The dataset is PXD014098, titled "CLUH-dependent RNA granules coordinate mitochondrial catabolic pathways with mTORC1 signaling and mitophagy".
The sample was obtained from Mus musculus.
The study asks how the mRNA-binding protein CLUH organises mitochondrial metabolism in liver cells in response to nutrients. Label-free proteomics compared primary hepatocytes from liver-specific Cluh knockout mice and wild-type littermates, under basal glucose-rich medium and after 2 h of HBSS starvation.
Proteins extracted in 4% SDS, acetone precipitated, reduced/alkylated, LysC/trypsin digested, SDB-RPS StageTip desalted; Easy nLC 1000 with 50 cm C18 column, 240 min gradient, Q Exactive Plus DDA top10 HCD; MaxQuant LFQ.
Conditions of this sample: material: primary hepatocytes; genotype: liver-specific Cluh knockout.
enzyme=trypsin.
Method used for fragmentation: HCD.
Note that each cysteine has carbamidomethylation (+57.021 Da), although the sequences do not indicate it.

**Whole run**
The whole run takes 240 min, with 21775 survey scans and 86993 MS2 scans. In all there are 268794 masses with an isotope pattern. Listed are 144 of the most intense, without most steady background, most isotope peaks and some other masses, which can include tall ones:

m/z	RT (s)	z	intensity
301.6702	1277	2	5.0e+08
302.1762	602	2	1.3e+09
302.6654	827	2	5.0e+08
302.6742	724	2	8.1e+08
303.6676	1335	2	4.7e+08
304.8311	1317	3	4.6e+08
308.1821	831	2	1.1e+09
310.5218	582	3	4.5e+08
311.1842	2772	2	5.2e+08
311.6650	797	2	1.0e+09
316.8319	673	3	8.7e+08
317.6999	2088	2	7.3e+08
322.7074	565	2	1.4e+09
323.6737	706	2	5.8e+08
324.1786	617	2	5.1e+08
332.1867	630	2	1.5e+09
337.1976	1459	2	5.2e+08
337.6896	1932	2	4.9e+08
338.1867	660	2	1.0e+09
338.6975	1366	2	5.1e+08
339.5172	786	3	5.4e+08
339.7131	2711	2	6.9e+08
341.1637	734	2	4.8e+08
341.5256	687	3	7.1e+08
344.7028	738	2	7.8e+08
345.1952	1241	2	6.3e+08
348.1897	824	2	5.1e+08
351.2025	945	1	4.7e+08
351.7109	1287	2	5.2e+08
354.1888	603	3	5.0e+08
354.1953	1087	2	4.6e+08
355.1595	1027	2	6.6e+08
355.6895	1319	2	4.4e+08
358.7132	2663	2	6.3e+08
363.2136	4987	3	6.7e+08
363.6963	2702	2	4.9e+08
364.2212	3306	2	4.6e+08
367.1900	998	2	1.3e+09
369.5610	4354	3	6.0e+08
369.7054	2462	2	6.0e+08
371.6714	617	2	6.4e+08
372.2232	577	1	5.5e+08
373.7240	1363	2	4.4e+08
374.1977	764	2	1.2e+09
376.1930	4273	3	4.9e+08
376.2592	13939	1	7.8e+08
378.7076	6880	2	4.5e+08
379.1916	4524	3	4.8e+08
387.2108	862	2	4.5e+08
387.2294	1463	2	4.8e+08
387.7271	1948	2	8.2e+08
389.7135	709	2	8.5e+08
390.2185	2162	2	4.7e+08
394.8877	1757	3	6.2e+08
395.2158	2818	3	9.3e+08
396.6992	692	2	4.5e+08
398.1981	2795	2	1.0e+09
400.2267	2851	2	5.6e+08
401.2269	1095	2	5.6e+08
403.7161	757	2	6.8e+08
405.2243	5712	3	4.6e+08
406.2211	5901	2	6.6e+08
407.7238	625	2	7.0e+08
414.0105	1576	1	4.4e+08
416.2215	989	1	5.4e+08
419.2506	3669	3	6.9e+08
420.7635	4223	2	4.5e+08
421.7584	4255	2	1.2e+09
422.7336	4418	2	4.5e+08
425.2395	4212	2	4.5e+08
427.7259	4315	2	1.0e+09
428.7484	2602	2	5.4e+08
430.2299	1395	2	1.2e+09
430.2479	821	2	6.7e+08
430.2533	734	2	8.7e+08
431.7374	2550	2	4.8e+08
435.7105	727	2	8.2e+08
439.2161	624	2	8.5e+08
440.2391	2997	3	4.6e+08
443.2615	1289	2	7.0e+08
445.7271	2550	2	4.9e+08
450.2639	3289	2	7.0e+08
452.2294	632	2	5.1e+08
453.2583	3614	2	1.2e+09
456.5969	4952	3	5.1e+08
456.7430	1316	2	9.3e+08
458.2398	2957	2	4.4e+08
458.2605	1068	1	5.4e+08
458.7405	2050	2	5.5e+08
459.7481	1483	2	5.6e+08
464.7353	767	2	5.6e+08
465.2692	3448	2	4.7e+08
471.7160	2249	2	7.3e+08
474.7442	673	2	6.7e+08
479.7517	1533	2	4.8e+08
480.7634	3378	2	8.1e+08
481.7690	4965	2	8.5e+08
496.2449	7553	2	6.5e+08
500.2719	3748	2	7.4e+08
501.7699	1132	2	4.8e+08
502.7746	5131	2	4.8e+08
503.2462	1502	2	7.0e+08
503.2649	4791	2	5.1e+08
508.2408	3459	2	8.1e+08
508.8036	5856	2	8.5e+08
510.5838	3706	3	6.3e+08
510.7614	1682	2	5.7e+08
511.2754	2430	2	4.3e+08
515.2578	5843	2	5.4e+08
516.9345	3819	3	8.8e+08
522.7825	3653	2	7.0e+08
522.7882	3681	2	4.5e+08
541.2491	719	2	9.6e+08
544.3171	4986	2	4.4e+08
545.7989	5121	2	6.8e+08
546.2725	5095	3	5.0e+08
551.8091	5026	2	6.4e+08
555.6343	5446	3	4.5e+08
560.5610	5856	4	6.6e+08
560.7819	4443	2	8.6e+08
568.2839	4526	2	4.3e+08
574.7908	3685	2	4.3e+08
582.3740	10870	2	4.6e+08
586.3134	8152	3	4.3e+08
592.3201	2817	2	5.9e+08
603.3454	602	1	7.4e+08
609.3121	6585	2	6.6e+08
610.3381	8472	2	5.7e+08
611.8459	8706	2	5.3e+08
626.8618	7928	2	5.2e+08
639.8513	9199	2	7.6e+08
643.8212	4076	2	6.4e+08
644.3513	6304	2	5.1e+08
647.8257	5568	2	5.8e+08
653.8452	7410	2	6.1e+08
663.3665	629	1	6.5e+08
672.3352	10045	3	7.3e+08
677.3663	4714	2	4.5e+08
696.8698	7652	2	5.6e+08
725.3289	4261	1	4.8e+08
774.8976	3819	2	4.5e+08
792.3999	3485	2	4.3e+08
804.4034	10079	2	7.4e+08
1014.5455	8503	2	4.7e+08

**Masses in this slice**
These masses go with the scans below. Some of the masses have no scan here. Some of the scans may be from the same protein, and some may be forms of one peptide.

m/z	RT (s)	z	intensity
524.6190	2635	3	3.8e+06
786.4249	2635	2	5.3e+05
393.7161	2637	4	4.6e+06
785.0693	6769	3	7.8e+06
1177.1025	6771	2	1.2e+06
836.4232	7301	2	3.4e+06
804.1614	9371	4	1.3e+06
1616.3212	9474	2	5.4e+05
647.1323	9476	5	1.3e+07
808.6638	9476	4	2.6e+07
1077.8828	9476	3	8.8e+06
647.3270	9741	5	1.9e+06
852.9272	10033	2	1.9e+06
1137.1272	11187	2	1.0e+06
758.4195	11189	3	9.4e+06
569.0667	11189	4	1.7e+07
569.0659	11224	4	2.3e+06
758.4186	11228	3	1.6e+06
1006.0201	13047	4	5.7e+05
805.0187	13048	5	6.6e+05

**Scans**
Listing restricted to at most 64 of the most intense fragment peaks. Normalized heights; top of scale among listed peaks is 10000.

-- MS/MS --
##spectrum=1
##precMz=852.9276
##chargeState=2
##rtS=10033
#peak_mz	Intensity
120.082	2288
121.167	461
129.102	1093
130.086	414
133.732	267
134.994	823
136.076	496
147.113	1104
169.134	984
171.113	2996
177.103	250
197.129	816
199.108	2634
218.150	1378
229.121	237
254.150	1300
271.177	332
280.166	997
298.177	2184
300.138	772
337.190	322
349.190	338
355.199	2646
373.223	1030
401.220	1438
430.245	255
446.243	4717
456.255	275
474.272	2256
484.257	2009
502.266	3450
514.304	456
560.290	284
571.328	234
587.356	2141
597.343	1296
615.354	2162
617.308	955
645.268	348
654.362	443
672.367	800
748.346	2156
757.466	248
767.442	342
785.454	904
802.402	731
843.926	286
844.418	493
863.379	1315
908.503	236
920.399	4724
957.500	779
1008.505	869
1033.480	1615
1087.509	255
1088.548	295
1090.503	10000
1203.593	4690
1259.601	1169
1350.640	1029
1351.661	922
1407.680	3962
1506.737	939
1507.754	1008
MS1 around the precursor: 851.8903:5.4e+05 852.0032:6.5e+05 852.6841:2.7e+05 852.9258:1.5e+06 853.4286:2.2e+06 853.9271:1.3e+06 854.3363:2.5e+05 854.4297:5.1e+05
Rank 1: SVPAFIDISEEDQVR
Match confidence: very weak, 35%
From: a variant or close relative of Eukaryotic translation initiation factor 3 subunit M (Eif3m, Q99JX4), if the peptide is right
Annotated peaks: 120.08 = Imm-F, 337.19 = b4-H2O, 355.20 = b4, 474.27 = a5, 484.26 = b5-H2O, 502.27 = b5, 587.36 = a6, 597.34 = b6-H2O, 615.35 = b6, 843.93 = prec-H2O 2+, 844.42 = prec-NH3 2+, 1090.50 = y9, 1203.59 = y10, 1350.64 = y11

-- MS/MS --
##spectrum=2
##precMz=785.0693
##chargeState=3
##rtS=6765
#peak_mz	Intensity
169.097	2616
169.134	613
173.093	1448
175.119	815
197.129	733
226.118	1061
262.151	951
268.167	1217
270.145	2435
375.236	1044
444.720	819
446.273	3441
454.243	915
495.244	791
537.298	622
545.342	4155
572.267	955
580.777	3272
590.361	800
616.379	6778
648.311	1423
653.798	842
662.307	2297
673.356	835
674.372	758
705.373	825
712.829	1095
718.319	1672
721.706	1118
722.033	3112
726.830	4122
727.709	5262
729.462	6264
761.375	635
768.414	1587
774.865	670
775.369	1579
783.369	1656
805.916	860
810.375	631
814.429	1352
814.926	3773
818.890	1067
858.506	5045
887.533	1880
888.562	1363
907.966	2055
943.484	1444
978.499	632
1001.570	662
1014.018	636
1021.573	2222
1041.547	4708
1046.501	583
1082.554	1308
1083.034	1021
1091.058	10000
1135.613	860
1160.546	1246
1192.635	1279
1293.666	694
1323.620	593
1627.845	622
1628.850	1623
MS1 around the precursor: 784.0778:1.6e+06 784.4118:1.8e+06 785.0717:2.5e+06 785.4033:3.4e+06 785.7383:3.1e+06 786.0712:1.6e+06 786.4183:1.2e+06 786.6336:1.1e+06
Rank 1: ATPGAQRYSQTGNYELAVALSR
Match confidence: very strong, 99%
From: Dolichyl-diphosphooligosaccharide--protein glycosyltransferase 48 kDa subunit (Ddost, O54734)
Annotated peaks: 173.09 = b2, 175.12 = y1, 226.12 = int(PGA), 262.15 = y2, 270.15 = b3, 375.24 = y3, 446.27 = y4, 545.34 = y5, 616.38 = y6, 727.71 = y20 3+, 729.46 = y7, 858.51 = y8, 978.50 = y17 2+, 1014.02 = y18 2+, 1021.57 = y9, 1082.55 = y20-NH3 2+, 1091.06 = y20 2+, 1135.61 = y10, 1192.64 = y11

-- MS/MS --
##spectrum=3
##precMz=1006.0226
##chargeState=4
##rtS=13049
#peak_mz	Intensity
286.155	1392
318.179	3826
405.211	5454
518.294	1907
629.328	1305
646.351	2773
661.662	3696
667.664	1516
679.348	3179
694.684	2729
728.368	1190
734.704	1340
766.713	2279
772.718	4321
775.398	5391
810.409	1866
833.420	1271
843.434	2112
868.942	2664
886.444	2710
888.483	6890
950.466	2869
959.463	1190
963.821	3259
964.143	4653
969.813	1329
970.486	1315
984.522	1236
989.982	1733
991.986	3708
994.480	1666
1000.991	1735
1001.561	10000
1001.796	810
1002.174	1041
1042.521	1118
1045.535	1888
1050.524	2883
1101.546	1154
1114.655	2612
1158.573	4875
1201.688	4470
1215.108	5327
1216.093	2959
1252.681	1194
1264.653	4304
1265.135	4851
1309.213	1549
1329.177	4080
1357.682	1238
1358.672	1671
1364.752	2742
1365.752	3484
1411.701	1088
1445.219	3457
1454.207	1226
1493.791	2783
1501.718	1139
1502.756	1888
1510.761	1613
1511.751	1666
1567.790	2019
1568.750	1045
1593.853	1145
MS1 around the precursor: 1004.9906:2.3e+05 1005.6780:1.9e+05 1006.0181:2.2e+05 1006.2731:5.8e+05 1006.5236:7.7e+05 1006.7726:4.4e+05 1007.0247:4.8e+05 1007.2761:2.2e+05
Rank 1: VGPVSHHRVGEMAPPNAYTVTDLVEYSIIIEQLSNGK
Match confidence: very strong, 99%
From: Dolichyl-diphosphooligosaccharide--protein glycosyltransferase 48 kDa subunit (Ddost, O54734)
Annotated peaks: 318.18 = y3, 405.21 = y4, 518.29 = y5, 629.33 = y6-NH3, 646.35 = y6, 667.66 = b19 3+, 679.35 = b13 2+, 772.72 = b22 3+, 775.40 = y7, 810.41 = b23 3+, 833.42 = b16 2+, 843.43 = b24 3+, 868.94 = b17 2+, 886.44 = b25 3+, 888.48 = y8, 950.47 = b18 2+, 969.81 = b27 3+, 984.52 = y9-NH3, 991.99 = b19-H2O 2+, 1000.99 = b19 2+, 1001.56 = y9, 1050.52 = b20 2+, 1114.66 = y10, 1158.57 = b22 2+, 1201.69 = y11, 1215.11 = b23 2+, 1264.65 = b24 2+, 1329.18 = b25 2+, 1357.68 = b13, 1364.75 = y12, 1365.75 = y12 13C, 1445.22 = b27-H2O 2+, 1454.21 = b27 2+, 1493.79 = y13, 1510.76 = b28 2+, 1567.79 = y29-NH3 2+

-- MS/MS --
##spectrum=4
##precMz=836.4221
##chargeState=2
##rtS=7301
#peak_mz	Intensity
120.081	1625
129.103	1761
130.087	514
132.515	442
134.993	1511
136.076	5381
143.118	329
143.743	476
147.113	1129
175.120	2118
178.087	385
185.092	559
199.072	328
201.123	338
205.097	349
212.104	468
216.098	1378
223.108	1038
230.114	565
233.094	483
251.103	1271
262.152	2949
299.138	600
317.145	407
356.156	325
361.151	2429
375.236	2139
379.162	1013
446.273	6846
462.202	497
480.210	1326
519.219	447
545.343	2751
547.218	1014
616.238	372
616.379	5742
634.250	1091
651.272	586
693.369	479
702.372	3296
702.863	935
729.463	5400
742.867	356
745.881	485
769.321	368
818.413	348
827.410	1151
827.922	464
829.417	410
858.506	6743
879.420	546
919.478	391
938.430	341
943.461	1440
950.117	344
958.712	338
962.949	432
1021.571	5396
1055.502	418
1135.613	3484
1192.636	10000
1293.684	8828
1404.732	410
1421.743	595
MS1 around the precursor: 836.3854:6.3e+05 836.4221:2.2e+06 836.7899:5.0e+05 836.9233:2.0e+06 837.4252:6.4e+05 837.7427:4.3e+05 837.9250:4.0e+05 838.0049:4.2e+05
Compared with scan 2, the neutral mass is about 681.36 Da lighter. Shared peaks include scan 2's y4, y5, y6, y7, y8, y9, y10 and y11.
Rank 1: YSQTGNYELAVALSR
Match confidence: very strong, 99%
From: Dolichyl-diphosphooligosaccharide--protein glycosyltransferase 48 kDa subunit (Ddost, O54734)
Annotated peaks: 136.08 = Imm-Y, 175.12 = y1, 201.12 = int(LS), 212.10 = int(QT-H2O), 216.10 = int(SQ), 223.11 = a2, 230.11 = int(QT), 233.09 = b2-H2O, 251.10 = b2, 262.15 = y2, 299.14 = int(SQT-H2O), 317.15 = int(SQT), 361.15 = b3-H2O, 375.24 = y3, 379.16 = b3, 446.27 = y4, 462.20 = b4-H2O, 480.21 = b4, 519.22 = b5-H2O, 545.34 = y5, 616.38 = y6, 634.25 = b6-NH3, 651.27 = b6, 702.37 = y13-H2O 2+, 702.86 = y13-NH3 2+, 729.46 = y7, 745.88 = y14-H2O 2+, 827.41 = prec-H2O 2+, 858.51 = y8, 1021.57 = y9, 1135.61 = y10, 1192.64 = y11, 1293.68 = y12, 1421.74 = y13

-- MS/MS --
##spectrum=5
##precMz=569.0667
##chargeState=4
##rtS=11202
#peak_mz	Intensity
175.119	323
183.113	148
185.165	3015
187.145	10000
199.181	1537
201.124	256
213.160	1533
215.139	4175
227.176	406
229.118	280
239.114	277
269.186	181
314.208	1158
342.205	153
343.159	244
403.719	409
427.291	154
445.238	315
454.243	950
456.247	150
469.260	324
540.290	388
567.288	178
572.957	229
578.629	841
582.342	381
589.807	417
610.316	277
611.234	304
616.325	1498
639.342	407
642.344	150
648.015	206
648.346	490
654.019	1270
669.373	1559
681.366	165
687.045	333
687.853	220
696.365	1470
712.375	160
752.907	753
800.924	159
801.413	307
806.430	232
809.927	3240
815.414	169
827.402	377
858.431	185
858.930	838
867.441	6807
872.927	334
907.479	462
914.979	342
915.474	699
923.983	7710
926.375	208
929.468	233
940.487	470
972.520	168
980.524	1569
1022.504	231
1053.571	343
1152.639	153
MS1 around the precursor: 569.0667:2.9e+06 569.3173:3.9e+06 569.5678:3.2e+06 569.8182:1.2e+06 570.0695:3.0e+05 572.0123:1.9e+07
Rank 1: TLVLLDNLNVRDTHSLFFR
Match confidence: very strong, 99%
From: Dolichyl-diphosphooligosaccharide--protein glycosyltransferase 48 kDa subunit (Ddost, O54734)
Annotated peaks: 175.12 = y1, 183.11 = int(SL-H2O), 185.17 = int(LV-CO), 187.15 = a2, 199.18 = int(LL-CO), 201.12 = int(SL), 213.16 = int(LV), 215.14 = b2, 227.18 = int(LL), 229.12 = int(LD), 239.11 = int(TH), 314.21 = b3, 342.21 = int(LLD), 343.16 = int(LDN), 403.72 = y6 2+, 427.29 = b4, 445.24 = y7-H2O 2+, 454.24 = y7 2+, 456.25 = int(LLDN), 469.26 = y3, 540.29 = y13 3+, 578.63 = y14 3+, 582.34 = y4, 589.81 = y9 2+, 616.33 = y15 3+, 639.34 = y10 2+, 654.02 = y16 3+, 669.37 = y5, 687.05 = y17 3+, 687.85 = y11-NH3 2+, 696.37 = y11 2+, 752.91 = y12 2+, 800.92 = y13-H2O 2+, 801.41 = y13-NH3 2+, 806.43 = y6, 809.93 = y13 2+, 858.43 = y14-H2O 2+, 858.93 = y14-NH3 2+, 867.44 = y14 2+, 907.48 = y7, 914.98 = y15-H2O 2+, 915.47 = y15-NH3 2+, 923.98 = y15 2+, 980.52 = y16 2+, 1022.50 = y8

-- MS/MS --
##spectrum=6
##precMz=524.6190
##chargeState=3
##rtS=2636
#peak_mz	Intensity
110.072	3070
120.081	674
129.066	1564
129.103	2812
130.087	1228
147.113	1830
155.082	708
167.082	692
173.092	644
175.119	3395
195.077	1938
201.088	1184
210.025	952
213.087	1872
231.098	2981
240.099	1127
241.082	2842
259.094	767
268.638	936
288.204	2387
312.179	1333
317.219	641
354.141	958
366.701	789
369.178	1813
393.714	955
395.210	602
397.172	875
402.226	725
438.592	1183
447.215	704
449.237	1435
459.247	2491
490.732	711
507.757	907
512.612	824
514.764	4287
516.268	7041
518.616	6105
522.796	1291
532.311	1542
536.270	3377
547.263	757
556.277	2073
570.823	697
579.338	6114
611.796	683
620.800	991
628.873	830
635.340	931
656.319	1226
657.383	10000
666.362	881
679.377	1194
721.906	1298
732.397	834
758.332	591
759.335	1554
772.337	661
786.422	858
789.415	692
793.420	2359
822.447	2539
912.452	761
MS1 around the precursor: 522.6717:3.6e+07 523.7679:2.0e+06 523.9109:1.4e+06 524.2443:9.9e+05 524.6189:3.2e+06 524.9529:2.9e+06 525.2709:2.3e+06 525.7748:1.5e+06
Rank 1: EEGVLRVGPVSHHR
Match confidence: very strong, 99%
From: Dolichyl-diphosphooligosaccharide--protein glycosyltransferase 48 kDa subunit (Ddost, O54734)
Annotated peaks: 110.07 = Imm-H, 155.08 = int(GP), 175.12 = y1, 231.10 = a2, 241.08 = b2-H2O, 259.09 = b2, 268.64 = y4 2+, 312.18 = y2, 366.70 = y6 2+, 395.21 = y7 2+, 397.17 = b4-H2O, 438.59 = y12 3+, 449.24 = y3, 518.62 = prec-H2O 3+, 522.80 = y9 2+, 536.27 = y4, 570.82 = y10-NH3 2+, 579.34 = y10 2+, 628.87 = y11 2+, 635.34 = y5, 657.38 = y12 2+, 666.36 = b6-H2O, 721.91 = y13 2+, 732.40 = y6, 786.42 = prec 2+, 789.42 = y7, 822.45 = b8-H2O

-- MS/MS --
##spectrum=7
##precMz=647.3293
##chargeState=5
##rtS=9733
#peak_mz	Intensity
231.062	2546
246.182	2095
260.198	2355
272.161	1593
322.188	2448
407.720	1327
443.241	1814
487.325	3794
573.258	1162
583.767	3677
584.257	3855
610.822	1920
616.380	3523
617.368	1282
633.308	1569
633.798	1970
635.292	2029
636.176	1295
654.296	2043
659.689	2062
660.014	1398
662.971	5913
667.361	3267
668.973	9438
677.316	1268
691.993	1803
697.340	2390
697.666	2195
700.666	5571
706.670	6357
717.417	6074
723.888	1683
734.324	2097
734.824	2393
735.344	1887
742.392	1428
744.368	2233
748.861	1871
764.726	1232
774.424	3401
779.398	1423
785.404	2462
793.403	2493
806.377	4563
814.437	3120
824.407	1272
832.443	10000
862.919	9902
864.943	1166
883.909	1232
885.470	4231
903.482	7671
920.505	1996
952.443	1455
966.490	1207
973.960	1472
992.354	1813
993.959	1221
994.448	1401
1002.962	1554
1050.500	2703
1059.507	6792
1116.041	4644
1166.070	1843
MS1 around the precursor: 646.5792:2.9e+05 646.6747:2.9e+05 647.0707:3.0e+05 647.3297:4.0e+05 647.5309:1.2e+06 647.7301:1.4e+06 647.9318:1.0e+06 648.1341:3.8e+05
Rank 1: TAVIDHHN[+0.9840]YDVSDLGQHTLIVADTENLLK
Match confidence: moderate, 70%
Close rivals: TAVIDHHNYDVSDLGQ[+0.9840]HTLIVADTENLLK, very weak, 10%
The peaks do not settle the modification site.
From: Dolichyl-diphosphooligosaccharide--protein glycosyltransferase 48 kDa subunit (Ddost, O54734)
Annotated peaks under the best match: 260.20 = y2, 272.16 = b3, 407.72 = y7-H2O 2+, 443.24 = y8-H2O 2+, 487.33 = y4, 584.26 = b10 2+, 633.80 = b11 2+, 635.29 = b17 3+, 668.97 = b18 3+, 677.32 = b12 2+, 706.67 = b19 3+, 717.42 = y6, 734.82 = b13 2+, 744.37 = b20 3+, 814.44 = y7-H2O, 832.44 = y7, 883.91 = b16 2+, 885.47 = y8-H2O, 903.48 = y8, 952.44 = b17 2+, 993.96 = b18-H2O 2+, 994.45 = b18-NH3 2+, 1002.96 = b18 2+, 1050.50 = b19-H2O 2+, 1059.51 = b19 2+, 1116.04 = b20 2+

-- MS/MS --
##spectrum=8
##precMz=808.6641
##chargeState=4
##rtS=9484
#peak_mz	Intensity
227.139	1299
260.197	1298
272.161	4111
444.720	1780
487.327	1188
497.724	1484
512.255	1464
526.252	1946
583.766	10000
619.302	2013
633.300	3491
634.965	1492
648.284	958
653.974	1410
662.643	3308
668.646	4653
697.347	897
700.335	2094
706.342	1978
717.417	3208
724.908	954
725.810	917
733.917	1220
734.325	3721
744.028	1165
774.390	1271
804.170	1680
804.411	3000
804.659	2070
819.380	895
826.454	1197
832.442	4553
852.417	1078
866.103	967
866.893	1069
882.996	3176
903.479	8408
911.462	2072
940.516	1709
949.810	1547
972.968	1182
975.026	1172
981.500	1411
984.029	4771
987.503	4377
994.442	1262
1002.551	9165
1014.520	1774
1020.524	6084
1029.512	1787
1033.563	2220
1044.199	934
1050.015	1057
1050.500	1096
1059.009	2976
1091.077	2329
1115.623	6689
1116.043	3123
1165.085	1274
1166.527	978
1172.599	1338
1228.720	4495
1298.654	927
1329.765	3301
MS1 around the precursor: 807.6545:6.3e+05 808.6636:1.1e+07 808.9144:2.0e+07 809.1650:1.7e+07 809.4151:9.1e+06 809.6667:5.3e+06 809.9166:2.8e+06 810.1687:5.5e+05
Rank 1: TAVIDHHNYDVSDLGQHTLIVADTENLLK
Match confidence: very strong, 99%
From: Dolichyl-diphosphooligosaccharide--protein glycosyltransferase 48 kDa subunit (Ddost, O54734)
Annotated peaks: 260.20 = y2, 272.16 = b3, 444.72 = b8 2+, 487.33 = y4, 526.25 = b9 2+, 583.77 = b10 2+, 633.30 = b11 2+, 634.97 = b17 3+, 668.65 = b18 3+, 706.34 = b19 3+, 717.42 = y6, 724.91 = y13-H2O 2+, 725.81 = b13-NH3 2+, 733.92 = y13 2+, 734.33 = b13 2+, 774.39 = b7, 804.41 = prec-NH3 4+, 804.66 = prec-NH3 4+ 13C, 819.38 = b15 2+, 826.45 = y15 2+, 832.44 = y7, 883.00 = y16 2+, 903.48 = y8, 911.46 = y24 3+, 940.52 = y17 2+, 949.81 = y25 3+, 975.03 = y18-H2O 2+, 984.03 = y18 2+, 987.50 = y26 3+, 1002.55 = y9, 1020.52 = y27 3+, 1033.56 = y19 2+, 1044.20 = y28 3+, 1050.50 = b19-NH3 2+, 1059.01 = b19 2+, 1091.08 = y20 2+, 1115.62 = y10, 1165.09 = b21 2+, 1166.53 = b10, 1172.60 = y21 2+, 1228.72 = y11, 1329.77 = y12

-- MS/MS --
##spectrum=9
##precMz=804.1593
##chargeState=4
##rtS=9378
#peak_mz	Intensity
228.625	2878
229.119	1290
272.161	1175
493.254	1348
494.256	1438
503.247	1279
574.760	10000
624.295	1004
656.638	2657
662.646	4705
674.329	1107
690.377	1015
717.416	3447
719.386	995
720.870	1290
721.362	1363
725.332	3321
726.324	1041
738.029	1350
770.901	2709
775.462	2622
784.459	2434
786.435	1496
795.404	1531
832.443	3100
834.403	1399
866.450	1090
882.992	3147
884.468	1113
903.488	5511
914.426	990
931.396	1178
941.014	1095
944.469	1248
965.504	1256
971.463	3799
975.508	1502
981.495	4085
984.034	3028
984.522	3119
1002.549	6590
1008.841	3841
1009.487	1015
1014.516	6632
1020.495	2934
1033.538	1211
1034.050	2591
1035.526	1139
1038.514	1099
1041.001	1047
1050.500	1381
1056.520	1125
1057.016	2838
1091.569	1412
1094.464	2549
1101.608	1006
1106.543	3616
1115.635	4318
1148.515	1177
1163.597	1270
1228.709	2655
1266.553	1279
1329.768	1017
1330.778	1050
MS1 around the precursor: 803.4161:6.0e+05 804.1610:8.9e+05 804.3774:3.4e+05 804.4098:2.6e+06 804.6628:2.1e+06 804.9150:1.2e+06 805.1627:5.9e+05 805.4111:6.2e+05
Rank 1: TAVIDHHNYD[-18.0106]VSDLGQHTLIVADTENLLK
Match confidence: very weak, 25%
Close rivals: TAVID[-18.0106]HHNYDVSDLGQHTLIVADTENLLK, very weak, 10%
The peaks do not settle the modification site.
From: Dolichyl-diphosphooligosaccharide--protein glycosyltransferase 48 kDa subunit (Ddost, O54734), if the peptide is right
Annotated peaks under the best match: 229.12 = int(ID), 272.16 = b3, 574.76 = b10 2+, 624.30 = b11 2+, 662.65 = b18 3+, 717.42 = y6, 725.33 = b13 2+, 738.03 = b20 3+, 832.44 = y7, 882.99 = y16 2+, 903.49 = y8, 975.51 = y18-NH3 2+, 981.50 = y26 3+, 984.03 = y18 2+, 1002.55 = y9, 1014.52 = y27 3+, 1041.00 = b19-H2O 2+, 1106.54 = b20 2+, 1115.64 = y10, 1148.52 = b10, 1163.60 = y21 2+, 1228.71 = y11, 1329.77 = y12, 1330.78 = y12 13C

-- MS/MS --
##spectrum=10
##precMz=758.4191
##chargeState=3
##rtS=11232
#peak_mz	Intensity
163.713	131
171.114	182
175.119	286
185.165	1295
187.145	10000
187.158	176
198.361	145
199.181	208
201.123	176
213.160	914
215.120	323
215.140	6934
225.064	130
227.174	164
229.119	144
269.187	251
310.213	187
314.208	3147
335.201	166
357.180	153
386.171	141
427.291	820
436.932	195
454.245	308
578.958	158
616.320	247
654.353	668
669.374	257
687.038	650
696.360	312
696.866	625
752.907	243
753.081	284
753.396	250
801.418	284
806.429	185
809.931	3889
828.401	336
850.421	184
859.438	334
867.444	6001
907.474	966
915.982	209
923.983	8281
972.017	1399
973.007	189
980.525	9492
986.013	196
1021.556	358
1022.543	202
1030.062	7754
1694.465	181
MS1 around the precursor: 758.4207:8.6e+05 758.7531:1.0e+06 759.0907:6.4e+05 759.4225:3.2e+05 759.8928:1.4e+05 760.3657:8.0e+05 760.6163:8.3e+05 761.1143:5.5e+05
The same neutral mass as scan 5, in a different charge state and at about the same time. Shared peaks include scan 5's y7 2+, y11 2+, y12 2+, y13 2+, y14 2+, y15 2+, y16 2+ and y17 3+.
Rank 1: TLVLLDNLNVRDTHSLFFR
Match confidence: very strong, 99%
From: Dolichyl-diphosphooligosaccharide--protein glycosyltransferase 48 kDa subunit (Ddost, O54734)
Annotated peaks: 175.12 = y1, 185.17 = int(LV-CO), 187.15 = a2, 199.18 = int(LL-CO), 201.12 = int(SL), 213.16 = int(LV), 215.14 = b2, 227.17 = int(LL), 229.12 = int(LD), 314.21 = b3, 427.29 = b4, 454.25 = y7 2+, 669.37 = y5, 687.04 = y17 3+, 696.36 = y11 2+, 752.91 = y12 2+, 801.42 = y13-NH3 2+, 806.43 = y6, 809.93 = y13 2+, 867.44 = y14 2+, 907.47 = y7, 923.98 = y15 2+, 972.02 = y16-NH3 2+, 980.53 = y16 2+, 1021.56 = y17-NH3 2+, 1030.06 = y17 2+

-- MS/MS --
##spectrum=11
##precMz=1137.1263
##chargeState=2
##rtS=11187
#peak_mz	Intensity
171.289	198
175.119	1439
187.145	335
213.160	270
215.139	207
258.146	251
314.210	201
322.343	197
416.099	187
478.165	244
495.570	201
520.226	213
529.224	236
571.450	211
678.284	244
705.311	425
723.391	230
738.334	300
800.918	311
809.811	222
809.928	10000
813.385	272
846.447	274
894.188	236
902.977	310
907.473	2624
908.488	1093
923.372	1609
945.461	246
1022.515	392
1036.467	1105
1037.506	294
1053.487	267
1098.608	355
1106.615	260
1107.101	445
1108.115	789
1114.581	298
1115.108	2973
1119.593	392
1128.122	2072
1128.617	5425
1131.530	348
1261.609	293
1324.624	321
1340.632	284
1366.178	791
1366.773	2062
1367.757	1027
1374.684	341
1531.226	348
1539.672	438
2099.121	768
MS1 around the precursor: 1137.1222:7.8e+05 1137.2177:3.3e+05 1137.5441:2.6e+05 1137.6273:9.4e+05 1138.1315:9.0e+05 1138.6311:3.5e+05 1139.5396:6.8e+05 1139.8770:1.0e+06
The same neutral mass as scan 5, in a different charge state and at about the same time. Shared peaks include that scan's b2, b3, y1, y7, y8 and y13 2+.
Rank 1: TLVLLDNLNVRDTHSLFFR
Match confidence: strong, 90%
From: Dolichyl-diphosphooligosaccharide--protein glycosyltransferase 48 kDa subunit (Ddost, O54734)
Annotated peaks: 175.12 = y1, 187.15 = a2, 213.16 = int(LV), 215.14 = b2, 314.21 = b3, 800.92 = y13-H2O 2+, 809.93 = y13 2+, 846.45 = b15 2+, 907.47 = y7, 1022.52 = y8, 1128.12 = prec-H2O 2+, 1128.62 = prec-NH3 2+, 1366.77 = b12, 1374.68 = y11-NH3, 2099.12 = b18

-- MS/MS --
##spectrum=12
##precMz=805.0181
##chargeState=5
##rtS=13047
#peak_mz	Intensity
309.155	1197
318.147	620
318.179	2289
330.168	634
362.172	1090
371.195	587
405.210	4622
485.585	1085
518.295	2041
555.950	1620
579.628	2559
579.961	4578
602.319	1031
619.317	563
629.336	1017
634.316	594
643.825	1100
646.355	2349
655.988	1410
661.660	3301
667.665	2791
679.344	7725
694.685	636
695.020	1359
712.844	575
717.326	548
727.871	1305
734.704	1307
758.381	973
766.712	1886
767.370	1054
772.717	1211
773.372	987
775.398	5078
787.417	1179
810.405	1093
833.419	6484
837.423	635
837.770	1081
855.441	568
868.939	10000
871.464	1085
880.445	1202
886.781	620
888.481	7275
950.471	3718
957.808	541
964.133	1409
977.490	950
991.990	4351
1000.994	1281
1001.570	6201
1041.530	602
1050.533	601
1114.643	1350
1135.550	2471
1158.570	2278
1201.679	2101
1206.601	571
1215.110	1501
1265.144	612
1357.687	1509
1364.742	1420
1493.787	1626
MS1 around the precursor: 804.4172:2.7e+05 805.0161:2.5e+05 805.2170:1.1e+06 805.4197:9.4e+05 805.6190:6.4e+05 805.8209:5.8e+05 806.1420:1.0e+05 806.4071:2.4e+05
The same neutral mass as scan 3, at another charge and at about the same time. Recurring here: scan 3's y6, y7, y8, y9, y10, y11, y12 and y13.
Rank 1: VGPVSHHRVGEMAPPNAYTVTDLVEYSIIIEQLSNGK
Match confidence: very strong, 99%
From: Dolichyl-diphosphooligosaccharide--protein glycosyltransferase 48 kDa subunit (Ddost, O54734)
Annotated peaks: 309.16 = int(PPN), 318.18 = y3, 330.17 = int(TDL), 371.20 = int(IEQ), 405.21 = y4, 485.59 = b14 3+, 518.30 = y5, 555.95 = b16 3+, 579.63 = b17 3+, 579.96 = b17 3+ 13C, 643.83 = b12 2+, 646.36 = y6, 667.67 = b19 3+, 679.34 = b13 2+, 727.87 = b14 2+, 772.72 = b22 3+, 775.40 = y7, 810.41 = b23 3+, 833.42 = b16 2+, 868.94 = b17 2+, 871.46 = y8-NH3, 888.48 = y8, 950.47 = b18 2+, 991.99 = b19-H2O 2+, 1000.99 = b19 2+, 1001.57 = y9, 1041.53 = b20-H2O 2+, 1050.53 = b20 2+, 1114.64 = y10, 1158.57 = b22 2+, 1201.68 = y11, 1206.60 = b23-NH3 2+, 1215.11 = b23 2+, 1357.69 = b13, 1364.74 = y12, 1493.79 = y13

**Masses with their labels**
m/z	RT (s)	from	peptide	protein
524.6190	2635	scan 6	EEGVLRVGPVSHHR	Ddost
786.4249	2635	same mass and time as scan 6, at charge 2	EEGVLRVGPVSHHR	Ddost
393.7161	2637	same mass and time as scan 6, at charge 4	EEGVLRVGPVSHHR	Ddost
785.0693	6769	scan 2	ATPGAQRYSQTGNYELAVALSR	Ddost
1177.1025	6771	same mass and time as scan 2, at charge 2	ATPGAQRYSQTGNYELAVALSR	Ddost
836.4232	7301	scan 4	YSQTGNYELAVALSR	Ddost
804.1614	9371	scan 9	TAVIDHHNYD[-18.0106]VSDLGQHTLIVADTENLLK (only a guess)	Ddost, if the peptide is right
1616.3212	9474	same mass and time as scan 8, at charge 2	TAVIDHHNYDVSDLGQHTLIVADTENLLK	Ddost
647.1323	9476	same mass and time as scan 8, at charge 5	TAVIDHHNYDVSDLGQHTLIVADTENLLK	Ddost
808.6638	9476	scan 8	TAVIDHHNYDVSDLGQHTLIVADTENLLK	Ddost
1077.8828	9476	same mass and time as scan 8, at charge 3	TAVIDHHNYDVSDLGQHTLIVADTENLLK	Ddost
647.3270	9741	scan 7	TAVIDHHN[+0.9840]YDVSDLGQHTLIVADTENLLK (site uncertain)	Ddost
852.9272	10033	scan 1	SVPAFIDISEEDQVR (only a guess)	a variant or close relative of Eif3m, if the peptide is right
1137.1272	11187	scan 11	TLVLLDNLNVRDTHSLFFR	Ddost
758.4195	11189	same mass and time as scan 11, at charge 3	TLVLLDNLNVRDTHSLFFR	Ddost
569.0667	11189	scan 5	TLVLLDNLNVRDTHSLFFR	Ddost
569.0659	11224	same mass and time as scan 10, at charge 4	TLVLLDNLNVRDTHSLFFR	Ddost
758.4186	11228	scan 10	TLVLLDNLNVRDTHSLFFR	Ddost
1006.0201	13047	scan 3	VGPVSHHRVGEMAPPNAYTVTDLVEYSIIIEQLSNGK	Ddost
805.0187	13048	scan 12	VGPVSHHRVGEMAPPNAYTVTDLVEYSIIIEQLSNGK	Ddost

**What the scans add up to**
- Scans 2, 3, 4, 5, 6, 7, 8, 10, 11 and 12: 6 peptides of Dolichyl-diphosphooligosaccharide--protein glycosyltransferase 48 kDa subunit (Ddost, O54734). These scans cover residues 32-50, 139-167, 261-282 and 287-329 of its 441 residues. Scan 9 may belong here too.